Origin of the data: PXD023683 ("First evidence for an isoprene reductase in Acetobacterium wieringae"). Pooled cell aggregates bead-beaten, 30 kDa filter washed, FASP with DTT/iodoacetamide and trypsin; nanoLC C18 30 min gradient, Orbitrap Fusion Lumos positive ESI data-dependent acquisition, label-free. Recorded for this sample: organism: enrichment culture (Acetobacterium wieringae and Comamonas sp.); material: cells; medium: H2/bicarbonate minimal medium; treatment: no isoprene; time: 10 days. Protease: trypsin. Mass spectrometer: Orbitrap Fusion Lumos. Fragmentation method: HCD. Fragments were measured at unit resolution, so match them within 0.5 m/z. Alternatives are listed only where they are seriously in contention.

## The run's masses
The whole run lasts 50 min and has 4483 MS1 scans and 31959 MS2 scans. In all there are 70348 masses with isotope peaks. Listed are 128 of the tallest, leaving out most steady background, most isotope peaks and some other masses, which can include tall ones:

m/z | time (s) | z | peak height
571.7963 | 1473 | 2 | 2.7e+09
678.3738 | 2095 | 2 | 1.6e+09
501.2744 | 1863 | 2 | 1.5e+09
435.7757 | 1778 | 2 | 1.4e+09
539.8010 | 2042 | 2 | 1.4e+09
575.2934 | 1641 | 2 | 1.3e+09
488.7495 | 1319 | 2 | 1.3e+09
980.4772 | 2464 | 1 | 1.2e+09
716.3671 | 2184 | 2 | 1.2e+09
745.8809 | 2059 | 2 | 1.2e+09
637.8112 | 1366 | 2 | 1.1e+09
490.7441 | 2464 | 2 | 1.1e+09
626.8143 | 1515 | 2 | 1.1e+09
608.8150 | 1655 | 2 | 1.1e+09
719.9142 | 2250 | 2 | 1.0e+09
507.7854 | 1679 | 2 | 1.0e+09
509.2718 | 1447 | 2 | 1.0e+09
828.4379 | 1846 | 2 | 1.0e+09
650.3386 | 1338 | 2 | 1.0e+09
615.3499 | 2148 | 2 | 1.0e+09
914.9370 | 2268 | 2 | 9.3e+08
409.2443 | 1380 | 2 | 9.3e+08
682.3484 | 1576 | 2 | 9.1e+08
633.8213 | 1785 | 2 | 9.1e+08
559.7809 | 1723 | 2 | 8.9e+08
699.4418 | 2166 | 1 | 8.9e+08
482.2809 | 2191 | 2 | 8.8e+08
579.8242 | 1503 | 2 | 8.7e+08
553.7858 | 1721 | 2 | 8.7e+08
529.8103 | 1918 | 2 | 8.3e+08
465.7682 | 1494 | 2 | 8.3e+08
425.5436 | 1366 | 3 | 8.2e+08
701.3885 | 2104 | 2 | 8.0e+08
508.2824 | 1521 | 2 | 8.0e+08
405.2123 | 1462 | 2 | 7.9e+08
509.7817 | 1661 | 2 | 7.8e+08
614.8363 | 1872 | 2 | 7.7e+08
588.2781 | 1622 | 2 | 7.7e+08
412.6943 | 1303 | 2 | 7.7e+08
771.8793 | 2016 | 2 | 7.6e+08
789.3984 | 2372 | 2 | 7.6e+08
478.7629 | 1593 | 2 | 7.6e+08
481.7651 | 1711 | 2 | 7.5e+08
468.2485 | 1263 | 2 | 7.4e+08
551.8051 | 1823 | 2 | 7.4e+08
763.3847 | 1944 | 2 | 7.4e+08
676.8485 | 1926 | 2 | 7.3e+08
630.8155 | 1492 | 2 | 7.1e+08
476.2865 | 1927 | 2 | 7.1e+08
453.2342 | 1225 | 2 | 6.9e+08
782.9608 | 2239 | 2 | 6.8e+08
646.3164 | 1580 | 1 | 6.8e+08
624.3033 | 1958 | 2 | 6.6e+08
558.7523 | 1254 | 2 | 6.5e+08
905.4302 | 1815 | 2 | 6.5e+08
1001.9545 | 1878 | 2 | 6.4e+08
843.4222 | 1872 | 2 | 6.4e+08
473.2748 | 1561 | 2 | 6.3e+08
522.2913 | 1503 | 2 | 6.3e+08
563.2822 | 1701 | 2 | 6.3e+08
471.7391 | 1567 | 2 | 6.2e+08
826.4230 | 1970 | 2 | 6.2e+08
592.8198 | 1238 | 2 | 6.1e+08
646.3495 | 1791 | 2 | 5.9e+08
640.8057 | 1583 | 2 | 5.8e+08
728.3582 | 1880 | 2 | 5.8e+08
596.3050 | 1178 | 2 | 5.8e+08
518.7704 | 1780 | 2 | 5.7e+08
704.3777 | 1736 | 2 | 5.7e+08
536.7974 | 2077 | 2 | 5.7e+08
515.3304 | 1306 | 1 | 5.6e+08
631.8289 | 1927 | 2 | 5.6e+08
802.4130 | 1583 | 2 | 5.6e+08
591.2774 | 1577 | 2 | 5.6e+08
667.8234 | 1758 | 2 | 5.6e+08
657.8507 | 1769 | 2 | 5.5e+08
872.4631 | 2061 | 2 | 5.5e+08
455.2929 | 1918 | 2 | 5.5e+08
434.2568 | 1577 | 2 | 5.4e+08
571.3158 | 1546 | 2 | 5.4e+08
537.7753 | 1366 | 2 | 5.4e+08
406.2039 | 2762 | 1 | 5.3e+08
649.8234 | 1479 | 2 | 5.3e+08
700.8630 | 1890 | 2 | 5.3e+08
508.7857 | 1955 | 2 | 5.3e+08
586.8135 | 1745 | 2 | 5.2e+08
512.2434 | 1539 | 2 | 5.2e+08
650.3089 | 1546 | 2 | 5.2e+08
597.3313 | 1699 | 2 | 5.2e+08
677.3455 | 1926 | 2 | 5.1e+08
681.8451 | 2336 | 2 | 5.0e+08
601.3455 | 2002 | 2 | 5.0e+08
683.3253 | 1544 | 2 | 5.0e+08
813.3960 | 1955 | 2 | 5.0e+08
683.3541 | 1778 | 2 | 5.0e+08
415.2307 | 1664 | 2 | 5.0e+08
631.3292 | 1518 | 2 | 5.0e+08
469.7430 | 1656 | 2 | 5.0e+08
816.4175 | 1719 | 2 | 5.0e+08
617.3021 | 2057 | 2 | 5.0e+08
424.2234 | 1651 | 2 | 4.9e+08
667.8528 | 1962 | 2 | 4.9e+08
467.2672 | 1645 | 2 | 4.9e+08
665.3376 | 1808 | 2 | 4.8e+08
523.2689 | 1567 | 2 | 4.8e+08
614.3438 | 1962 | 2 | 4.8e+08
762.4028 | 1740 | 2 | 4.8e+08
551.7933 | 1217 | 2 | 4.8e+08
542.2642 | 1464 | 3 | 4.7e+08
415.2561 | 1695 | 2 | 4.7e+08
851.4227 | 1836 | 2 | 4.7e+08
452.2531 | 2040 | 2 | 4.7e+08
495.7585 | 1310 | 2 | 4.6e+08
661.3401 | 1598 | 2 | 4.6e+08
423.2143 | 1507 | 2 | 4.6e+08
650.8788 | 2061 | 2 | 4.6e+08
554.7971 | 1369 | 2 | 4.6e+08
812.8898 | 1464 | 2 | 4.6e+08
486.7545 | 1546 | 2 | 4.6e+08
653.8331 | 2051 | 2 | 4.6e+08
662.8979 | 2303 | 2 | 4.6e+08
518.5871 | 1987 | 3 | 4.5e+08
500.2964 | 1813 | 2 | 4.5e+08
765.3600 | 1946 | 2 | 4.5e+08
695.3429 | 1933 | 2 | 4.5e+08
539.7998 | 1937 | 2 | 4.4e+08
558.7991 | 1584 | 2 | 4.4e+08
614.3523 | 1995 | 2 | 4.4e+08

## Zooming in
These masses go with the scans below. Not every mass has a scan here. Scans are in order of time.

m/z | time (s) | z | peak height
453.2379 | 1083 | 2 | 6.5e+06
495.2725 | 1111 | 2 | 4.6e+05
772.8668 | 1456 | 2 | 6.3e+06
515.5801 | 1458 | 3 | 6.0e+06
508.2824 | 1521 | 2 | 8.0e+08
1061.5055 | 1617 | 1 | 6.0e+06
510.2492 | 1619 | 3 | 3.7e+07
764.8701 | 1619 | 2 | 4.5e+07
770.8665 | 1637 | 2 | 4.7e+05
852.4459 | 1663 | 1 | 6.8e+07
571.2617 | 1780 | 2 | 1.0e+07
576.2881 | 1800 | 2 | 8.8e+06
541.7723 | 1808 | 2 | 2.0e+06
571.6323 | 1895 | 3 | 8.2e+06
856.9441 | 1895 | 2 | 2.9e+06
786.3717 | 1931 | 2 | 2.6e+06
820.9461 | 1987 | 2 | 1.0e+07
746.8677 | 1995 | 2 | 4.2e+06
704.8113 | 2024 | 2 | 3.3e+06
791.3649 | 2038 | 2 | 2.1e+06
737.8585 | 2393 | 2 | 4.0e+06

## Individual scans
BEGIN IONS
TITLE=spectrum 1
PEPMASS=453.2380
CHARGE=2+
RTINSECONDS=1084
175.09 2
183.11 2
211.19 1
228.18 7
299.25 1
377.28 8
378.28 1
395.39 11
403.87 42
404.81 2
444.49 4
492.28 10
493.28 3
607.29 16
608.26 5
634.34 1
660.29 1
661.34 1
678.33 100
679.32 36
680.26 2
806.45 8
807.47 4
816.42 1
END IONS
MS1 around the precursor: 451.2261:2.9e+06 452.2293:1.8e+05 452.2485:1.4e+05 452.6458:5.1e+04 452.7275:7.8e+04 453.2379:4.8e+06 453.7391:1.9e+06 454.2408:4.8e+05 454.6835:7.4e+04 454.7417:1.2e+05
Match: VKADDTTR, high, 99%
Fragment annotation: 211.19 b2-NH3, 228.18 b2, 299.25 b3, 377.28 y3, 378.28 y3 isotope, 403.87 y7 2+, 444.49 p-H2O 2+, 492.28 y4, 493.28 y4 isotope, 607.29 y5, 608.26 y5 isotope, 660.29 y6-H2O, 678.33 y6, 679.32 y6 isotope, 806.45 y7, 807.47 y7 isotope

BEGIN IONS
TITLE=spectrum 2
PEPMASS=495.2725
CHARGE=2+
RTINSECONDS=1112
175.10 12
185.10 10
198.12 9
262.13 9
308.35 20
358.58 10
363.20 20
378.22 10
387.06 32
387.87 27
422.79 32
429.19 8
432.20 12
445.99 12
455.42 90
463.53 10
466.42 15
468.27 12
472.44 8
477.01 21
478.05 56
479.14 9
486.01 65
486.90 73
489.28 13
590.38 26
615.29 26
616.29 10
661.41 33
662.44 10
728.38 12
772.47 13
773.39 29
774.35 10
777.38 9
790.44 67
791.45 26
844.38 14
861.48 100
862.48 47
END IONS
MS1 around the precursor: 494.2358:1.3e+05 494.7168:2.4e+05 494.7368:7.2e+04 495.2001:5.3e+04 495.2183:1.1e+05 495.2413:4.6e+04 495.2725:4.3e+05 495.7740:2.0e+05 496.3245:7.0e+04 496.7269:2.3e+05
Match: QSIATNLSR, high, 99%
Fragment annotation: 175.10 y1, 198.12 b2-H2O, 262.13 y2, 486.01 p-H2O 2+, 489.28 y4, 590.38 y5, 615.29 b6, 616.29 b6 isotope, 661.41 y6, 662.44 y6 isotope, 728.38 b7, 861.48 y8, 862.48 y8 isotope

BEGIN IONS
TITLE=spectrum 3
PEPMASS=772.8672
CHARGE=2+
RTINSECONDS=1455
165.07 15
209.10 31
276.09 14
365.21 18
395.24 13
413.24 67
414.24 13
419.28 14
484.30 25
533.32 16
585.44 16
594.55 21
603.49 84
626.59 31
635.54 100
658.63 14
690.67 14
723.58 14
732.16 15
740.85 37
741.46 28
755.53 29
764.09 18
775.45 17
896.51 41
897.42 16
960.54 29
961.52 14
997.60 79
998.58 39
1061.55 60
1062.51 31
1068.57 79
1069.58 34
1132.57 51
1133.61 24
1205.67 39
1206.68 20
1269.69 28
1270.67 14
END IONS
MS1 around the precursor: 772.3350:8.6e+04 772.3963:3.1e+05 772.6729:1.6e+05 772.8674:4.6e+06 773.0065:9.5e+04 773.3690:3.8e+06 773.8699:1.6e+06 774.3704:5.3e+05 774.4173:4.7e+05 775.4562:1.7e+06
Match: FQHATGQLENPM[+15.9949]R, high, 99%
Fragment annotation: 276.09 b2, 395.24 b3-H2O, 413.24 b3, 414.24 b3 isotope, 419.28 y3, 484.30 b4, 533.32 y4, 585.44 b5, 635.54 y11 2+, 764.09 p-H2O 2+, 775.45 y6, 960.54 y8, 961.52 y8 isotope, 1061.55 y9, 1062.51 y9 isotope, 1132.57 y10, 1133.61 y10 isotope, 1205.67 b11-H2O, 1206.68 b11-H2O isotope, 1269.69 y11, 1270.67 y11 isotope

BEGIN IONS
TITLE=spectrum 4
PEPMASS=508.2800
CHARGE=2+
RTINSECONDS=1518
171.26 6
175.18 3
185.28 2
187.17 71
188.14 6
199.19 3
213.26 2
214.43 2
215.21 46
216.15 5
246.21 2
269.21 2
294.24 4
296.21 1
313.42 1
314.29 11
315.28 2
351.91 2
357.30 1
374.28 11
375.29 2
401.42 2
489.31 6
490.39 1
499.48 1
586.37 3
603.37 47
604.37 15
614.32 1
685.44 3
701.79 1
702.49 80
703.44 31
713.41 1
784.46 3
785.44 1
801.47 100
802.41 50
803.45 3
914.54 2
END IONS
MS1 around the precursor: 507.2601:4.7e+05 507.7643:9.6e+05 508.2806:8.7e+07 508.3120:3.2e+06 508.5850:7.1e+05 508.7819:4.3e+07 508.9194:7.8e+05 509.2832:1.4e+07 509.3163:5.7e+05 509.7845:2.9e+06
Match: TLVQQAAER, medium, 70%
Fragment annotation: 175.18 y1, 187.17 a2, 215.21 b2, 296.21 b3-H2O, 314.29 b3, 375.29 y3, 685.44 y6-NH3, 702.49 y6, 703.44 y6 isotope, 784.46 y7-NH3, 785.44 y7-NH3 isotope, 801.47 y7, 802.41 y7 isotope, 914.54 y8

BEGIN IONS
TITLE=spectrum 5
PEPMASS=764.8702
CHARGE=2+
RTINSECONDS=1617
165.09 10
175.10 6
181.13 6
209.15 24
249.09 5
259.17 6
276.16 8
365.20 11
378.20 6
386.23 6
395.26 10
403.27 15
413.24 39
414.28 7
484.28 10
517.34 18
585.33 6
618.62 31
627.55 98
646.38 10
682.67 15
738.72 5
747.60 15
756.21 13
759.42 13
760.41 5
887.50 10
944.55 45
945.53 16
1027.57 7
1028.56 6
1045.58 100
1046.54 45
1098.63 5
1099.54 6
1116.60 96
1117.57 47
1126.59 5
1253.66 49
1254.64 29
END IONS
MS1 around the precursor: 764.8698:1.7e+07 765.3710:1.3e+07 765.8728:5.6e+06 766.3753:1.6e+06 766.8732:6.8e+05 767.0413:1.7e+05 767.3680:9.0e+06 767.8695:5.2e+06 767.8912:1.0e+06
Relative to scan 3, this peptide measures about 15.99 Da lighter. Shared peaks include scan 3's b2, b3, b4 and b5. Moved by the same mass: scan 3's y3 to 403.27, y4 to 517.34, y6 to 759.42, y8 to 944.55, y9 to 1045.58.
Match: FQHATGQLENPMR, high, 99%
Fragment annotation: 175.10 y1, 259.17 b2-NH3, 276.16 b2, 386.23 y3-NH3, 395.26 b3-H2O, 403.27 y3, 413.24 b3, 414.28 b3 isotope, 484.28 b4, 517.34 y4, 585.33 b5, 627.55 y11 2+, 646.38 y5, 682.67 y12-H2O 2+, 756.21 p-H2O 2+, 759.42 y6, 760.41 y6 isotope, 887.50 y7, 944.55 y8, 945.53 y8 isotope, 1027.57 y9-H2O, 1045.58 y9, 1046.54 y9 isotope, 1099.54 y10-NH3, 1116.60 y10, 1117.57 y10 isotope, 1126.59 b10, 1253.66 y11, 1254.64 y11 isotope

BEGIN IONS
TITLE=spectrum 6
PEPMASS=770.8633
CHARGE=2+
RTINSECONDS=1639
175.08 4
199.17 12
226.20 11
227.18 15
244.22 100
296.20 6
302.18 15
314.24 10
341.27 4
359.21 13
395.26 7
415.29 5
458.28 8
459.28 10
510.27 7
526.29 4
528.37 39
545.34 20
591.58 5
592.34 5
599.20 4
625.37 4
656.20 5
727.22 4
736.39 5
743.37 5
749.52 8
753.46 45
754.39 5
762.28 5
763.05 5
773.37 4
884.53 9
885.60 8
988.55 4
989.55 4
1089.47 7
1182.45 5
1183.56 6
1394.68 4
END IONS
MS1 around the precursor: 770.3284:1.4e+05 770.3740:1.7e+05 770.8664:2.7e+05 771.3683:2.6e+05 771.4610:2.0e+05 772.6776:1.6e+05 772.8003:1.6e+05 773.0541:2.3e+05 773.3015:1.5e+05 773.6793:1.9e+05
Match: unassigned

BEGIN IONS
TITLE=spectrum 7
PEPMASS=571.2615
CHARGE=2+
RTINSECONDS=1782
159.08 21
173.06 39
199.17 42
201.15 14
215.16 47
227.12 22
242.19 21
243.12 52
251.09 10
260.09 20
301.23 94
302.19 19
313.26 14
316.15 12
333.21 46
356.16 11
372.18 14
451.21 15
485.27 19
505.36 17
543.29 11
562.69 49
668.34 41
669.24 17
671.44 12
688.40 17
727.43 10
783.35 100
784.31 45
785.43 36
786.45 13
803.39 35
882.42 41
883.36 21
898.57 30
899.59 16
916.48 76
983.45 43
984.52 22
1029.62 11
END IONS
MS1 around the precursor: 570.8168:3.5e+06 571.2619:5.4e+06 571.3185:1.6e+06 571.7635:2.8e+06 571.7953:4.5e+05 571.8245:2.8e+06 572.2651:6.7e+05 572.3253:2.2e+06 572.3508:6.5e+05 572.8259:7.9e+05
Match: SATVDYGDWK, high, 99%
Fragment annotation: 242.19 b3-H2O, 260.09 b3, 316.15 y2-NH3, 333.21 y2, 505.36 y4, 562.69 p-H2O 2+, 668.34 y5, 669.24 y5 isotope, 783.35 y6, 784.31 y6 isotope, 882.42 y7, 883.36 y7 isotope, 983.45 y8, 984.52 y8 isotope

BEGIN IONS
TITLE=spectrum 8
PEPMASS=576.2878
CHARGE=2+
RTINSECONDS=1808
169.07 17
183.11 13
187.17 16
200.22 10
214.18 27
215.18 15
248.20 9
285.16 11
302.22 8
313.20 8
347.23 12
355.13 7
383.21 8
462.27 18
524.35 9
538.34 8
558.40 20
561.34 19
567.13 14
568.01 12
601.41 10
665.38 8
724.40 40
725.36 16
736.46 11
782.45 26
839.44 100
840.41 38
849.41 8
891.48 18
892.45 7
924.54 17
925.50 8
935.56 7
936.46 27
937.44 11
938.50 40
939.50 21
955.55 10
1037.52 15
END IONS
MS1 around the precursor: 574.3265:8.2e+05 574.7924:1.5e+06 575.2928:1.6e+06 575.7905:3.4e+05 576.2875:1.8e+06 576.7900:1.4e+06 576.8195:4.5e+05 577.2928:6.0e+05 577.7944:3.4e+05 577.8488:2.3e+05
Match: GGVVDYVDATR, high, 99%
Fragment annotation: 214.18 b3, 285.16 a4, 313.20 b4, 347.23 y3, 462.27 y4, 561.34 y5, 567.13 p-H2O 2+, 724.40 y6, 725.36 y6 isotope, 839.44 y7, 840.41 y7 isotope, 938.50 y8, 939.50 y8 isotope, 1037.52 y9

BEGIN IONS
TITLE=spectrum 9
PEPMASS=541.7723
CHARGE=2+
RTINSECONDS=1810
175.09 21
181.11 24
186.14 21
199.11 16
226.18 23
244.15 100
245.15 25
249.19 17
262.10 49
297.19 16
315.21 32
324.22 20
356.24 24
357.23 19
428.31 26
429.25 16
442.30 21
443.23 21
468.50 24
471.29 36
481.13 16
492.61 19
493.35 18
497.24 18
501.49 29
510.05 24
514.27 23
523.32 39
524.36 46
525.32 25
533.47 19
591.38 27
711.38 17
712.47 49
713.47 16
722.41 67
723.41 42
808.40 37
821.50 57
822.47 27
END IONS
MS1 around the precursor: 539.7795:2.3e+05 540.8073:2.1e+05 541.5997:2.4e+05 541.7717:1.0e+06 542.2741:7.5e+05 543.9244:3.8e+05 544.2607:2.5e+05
Match: NM[+15.9949]VMYLAPK, high, 99%
Fragment annotation: 226.18 y2-H2O, 244.15 y2, 262.10 b2, 297.19 y3-H2O, 315.21 y3, 428.31 y4, 591.38 y5, 722.41 y6, 821.50 y7, 822.47 y7 isotope

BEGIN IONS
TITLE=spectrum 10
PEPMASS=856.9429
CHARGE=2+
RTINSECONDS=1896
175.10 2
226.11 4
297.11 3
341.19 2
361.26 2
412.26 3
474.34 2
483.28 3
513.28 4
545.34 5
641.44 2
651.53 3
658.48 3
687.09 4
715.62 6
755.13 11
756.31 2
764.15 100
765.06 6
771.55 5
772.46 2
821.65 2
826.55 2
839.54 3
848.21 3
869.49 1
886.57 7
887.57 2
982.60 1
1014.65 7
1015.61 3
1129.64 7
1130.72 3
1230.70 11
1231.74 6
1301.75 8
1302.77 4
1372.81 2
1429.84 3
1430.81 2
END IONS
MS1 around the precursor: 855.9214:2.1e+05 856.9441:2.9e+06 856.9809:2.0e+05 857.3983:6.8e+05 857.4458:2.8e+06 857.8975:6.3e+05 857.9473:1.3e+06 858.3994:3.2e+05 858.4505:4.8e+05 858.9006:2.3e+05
Match: ADPGAATDKDLIALGER, high, 99%
Fragment annotation: 175.10 y1, 341.19 b4, 361.26 y3, 412.26 b5, 474.34 y4, 483.28 b6, 545.34 y5, 641.44 y6-NH3, 651.53 y12 2+, 658.48 y6, 687.09 y13 2+, 715.62 y14 2+, 755.13 y15-H2O 2+, 764.15 y15 2+, 771.55 y7, 772.46 y7 isotope, 821.65 y16 2+, 848.21 p-H2O 2+, 869.49 y8-NH3, 886.57 y8, 887.57 y8 isotope, 1014.65 y9, 1015.61 y9 isotope, 1129.64 y10, 1130.72 y10 isotope, 1230.70 y11, 1231.74 y11 isotope, 1301.75 y12, 1302.77 y12 isotope, 1372.81 y13, 1429.84 y14, 1430.81 y14 isotope

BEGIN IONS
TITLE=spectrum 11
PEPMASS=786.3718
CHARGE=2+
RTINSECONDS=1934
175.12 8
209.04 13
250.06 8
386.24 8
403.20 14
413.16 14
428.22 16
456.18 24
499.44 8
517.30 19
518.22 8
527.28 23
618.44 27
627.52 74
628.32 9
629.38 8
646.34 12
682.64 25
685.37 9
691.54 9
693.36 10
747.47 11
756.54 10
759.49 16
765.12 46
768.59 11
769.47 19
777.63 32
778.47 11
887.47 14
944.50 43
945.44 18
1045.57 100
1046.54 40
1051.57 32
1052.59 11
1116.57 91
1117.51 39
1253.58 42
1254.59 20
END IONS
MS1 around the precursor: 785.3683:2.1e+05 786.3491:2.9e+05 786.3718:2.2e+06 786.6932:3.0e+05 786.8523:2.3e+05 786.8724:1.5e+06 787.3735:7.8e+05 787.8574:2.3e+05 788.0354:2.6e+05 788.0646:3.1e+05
Relative to scan 5, this peptide measures about 43.00 Da heavier. Shared peaks include scan 5's y5, y6, y7, y8, y9, y10, y11 and y11 2+. Moved by the same mass: scan 5's b3 to 456.18, b4 to 527.28.
Match: [+43.0058]-FQHATGQLENPMR, fairly high, 85%
Fragment annotation: 175.12 y1, 386.24 y3-NH3, 403.20 y3, 428.22 a3, 456.18 b3, 517.30 y4, 518.22 y4 isotope, 527.28 b4, 618.44 y11-H2O 2+, 627.52 y11 2+, 646.34 y5, 685.37 b6, 691.54 y12 2+, 759.49 y6, 777.63 p-H2O 2+, 887.47 y7, 944.50 y8, 945.44 y8 isotope, 1045.57 y9, 1046.54 y9 isotope, 1116.57 y10, 1117.51 y10 isotope, 1253.58 y11, 1254.59 y11 isotope

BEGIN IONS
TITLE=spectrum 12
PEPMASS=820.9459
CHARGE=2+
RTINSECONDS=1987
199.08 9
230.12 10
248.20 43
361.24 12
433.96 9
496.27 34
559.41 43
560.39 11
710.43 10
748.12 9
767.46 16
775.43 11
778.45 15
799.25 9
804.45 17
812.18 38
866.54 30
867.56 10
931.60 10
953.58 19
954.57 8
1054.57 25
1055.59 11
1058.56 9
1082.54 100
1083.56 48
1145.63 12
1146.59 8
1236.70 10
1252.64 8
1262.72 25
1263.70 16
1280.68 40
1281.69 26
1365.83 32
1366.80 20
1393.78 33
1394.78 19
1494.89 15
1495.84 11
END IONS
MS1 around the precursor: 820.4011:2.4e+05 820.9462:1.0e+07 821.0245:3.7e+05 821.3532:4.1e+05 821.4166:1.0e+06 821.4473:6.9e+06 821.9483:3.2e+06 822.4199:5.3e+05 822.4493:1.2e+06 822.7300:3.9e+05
Match: [-17.0265]-QRIDTLGVSEPTITK, high, 99%
Fragment annotation: 230.12 y2-H2O, 248.20 y2, 361.24 y3, 433.96 b8 2+, 496.27 b4, 559.41 y5, 560.39 y5 isotope, 710.43 b6, 748.12 b14 2+, 767.46 b7, 775.43 y7, 812.18 p-H2O 2+, 866.54 b8, 867.56 b8 isotope, 931.60 y9, 953.58 b9, 954.57 b9 isotope, 1054.57 a10, 1082.54 b10, 1083.56 b10 isotope, 1145.63 y11, 1146.59 y11 isotope, 1262.72 b12-H2O, 1280.68 b12, 1281.69 b12 isotope, 1393.78 b13, 1394.78 b13 isotope, 1494.89 b14, 1495.84 b14 isotope

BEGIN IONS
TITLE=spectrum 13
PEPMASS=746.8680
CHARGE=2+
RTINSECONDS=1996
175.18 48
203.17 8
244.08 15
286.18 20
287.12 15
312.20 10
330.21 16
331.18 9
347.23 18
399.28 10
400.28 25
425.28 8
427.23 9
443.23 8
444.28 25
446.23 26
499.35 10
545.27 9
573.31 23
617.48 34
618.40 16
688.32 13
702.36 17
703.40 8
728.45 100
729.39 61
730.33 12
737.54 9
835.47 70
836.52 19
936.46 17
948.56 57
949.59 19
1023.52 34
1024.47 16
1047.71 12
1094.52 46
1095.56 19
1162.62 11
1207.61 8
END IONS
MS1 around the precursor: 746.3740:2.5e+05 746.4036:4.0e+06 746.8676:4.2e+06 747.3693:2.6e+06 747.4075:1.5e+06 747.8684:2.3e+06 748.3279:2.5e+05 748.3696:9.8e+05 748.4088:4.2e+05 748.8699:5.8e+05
Match: SENDVLGNSMVSIK, low, 60% or SDQDVLGNSMVSIK, very low, 30% or GDIIASTFDEPATR, very low, 5%
Different peptides fit this precursor.
Fragment annotation (best match): 330.21 y3-NH3, 331.18 b3, 347.23 y3, 446.23 b4 or y4, 545.27 b5, 835.47 y8, 836.52 y8 isotope, 948.56 y9, 949.59 y9 isotope, 1047.71 y10, 1162.62 y11

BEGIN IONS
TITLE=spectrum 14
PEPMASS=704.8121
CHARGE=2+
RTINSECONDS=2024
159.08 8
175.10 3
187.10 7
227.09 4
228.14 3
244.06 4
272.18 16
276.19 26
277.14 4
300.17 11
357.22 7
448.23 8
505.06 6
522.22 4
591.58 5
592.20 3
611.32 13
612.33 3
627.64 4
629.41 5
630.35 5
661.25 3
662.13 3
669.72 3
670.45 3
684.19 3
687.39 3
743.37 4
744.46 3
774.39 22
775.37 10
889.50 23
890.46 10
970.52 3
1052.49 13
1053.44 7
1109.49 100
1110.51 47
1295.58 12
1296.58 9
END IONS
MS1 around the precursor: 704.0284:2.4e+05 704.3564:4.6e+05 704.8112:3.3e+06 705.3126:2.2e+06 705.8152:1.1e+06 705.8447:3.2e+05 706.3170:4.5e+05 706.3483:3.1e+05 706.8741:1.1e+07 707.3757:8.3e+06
Match: IWGYDYYGDTR, high, 99%
Fragment annotation: 159.08 imm(W), 175.10 y1, 272.18 a2, 276.19 y2, 300.17 b2, 357.22 b3, 448.23 y4, 611.32 y5, 612.33 y5 isotope, 774.39 y6, 775.37 y6 isotope, 889.50 y7, 890.46 y7 isotope, 1052.49 y8, 1053.44 y8 isotope, 1109.49 y9, 1110.51 y9 isotope, 1295.58 y10, 1296.58 y10 isotope

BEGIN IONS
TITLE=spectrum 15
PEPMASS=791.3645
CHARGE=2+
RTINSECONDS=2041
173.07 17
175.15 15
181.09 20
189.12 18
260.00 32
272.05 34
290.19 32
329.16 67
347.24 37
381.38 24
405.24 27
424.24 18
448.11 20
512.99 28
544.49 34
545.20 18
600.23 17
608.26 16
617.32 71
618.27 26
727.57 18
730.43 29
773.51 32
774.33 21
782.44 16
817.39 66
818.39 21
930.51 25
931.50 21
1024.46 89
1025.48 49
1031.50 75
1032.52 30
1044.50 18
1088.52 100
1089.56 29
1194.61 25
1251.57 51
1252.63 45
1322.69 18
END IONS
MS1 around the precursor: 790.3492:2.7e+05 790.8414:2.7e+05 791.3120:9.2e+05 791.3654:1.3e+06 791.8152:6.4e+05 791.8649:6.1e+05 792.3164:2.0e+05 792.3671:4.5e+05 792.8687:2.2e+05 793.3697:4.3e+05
Match: GMAAGYTLSLPDDDR, high, 99%
Fragment annotation: 175.15 y1, 189.12 b2, 260.00 b3, 290.19 y2, 405.24 y3, 600.23 y5-NH3, 617.32 y5, 618.27 y5 isotope, 730.43 y6, 782.44 p-H2O 2+, 817.39 y7, 818.39 y7 isotope, 930.51 y8, 1031.50 y9, 1032.52 y9 isotope, 1044.50 b11-H2O, 1194.61 y10, 1251.57 y11, 1252.63 y11 isotope, 1322.69 y12

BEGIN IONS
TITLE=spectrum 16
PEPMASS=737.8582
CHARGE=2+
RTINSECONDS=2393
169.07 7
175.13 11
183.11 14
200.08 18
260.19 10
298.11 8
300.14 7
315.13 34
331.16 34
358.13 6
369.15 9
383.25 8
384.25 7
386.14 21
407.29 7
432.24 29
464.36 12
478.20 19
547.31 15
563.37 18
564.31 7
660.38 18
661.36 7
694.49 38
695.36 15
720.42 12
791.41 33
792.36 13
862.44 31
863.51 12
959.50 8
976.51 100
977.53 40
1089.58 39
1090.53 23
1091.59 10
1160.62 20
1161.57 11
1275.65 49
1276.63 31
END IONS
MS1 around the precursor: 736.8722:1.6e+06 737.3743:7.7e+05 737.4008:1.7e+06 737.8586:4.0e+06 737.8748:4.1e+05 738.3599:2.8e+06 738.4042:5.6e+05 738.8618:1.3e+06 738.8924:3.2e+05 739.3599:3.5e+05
Match: AQDAINAMIDAWR, high, 99%
Fragment annotation: 175.13 y1, 183.11 b2-NH3, 200.08 b2, 298.11 b3-NH3, 315.13 b3, 358.13 a4, 369.15 b4-NH3, 386.14 b4, 432.24 y3, 547.31 y4, 660.38 y5, 661.36 y5 isotope, 791.41 y6, 792.36 y6 isotope, 862.44 y7, 863.51 y7 isotope, 959.50 y8-NH3, 976.51 y8, 977.53 y8 isotope, 1089.58 y9, 1090.53 y9 isotope, 1160.62 y10, 1161.57 y10 isotope, 1275.65 y11, 1276.63 y11 isotope

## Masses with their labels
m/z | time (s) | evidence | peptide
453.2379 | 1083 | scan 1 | VKADDTTR
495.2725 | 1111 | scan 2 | QSIATNLSR
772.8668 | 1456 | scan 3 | FQHATGQLENPM[+15.9949]R
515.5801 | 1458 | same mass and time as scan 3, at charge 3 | FQHATGQLENPM[+15.9949]R
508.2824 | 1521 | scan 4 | TLVQQAAER (uncertain)
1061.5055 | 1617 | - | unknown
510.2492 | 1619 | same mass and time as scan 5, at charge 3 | FQHATGQLENPMR
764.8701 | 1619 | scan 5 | FQHATGQLENPMR
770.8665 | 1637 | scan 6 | unknown
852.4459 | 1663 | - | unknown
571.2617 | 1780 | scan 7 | SATVDYGDWK
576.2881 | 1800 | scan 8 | GGVVDYVDATR
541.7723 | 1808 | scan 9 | NM[+15.9949]VMYLAPK
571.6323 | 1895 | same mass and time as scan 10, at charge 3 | ADPGAATDKDLIALGER
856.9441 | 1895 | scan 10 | ADPGAATDKDLIALGER
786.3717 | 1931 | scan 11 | [+43.0058]-FQHATGQLENPMR
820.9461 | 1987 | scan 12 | [-17.0265]-QRIDTLGVSEPTITK
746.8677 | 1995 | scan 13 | SENDVLGNSMVSIK (uncertain)
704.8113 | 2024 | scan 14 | IWGYDYYGDTR
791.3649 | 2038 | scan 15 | GMAAGYTLSLPDDDR
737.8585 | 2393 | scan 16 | AQDAINAMIDAWR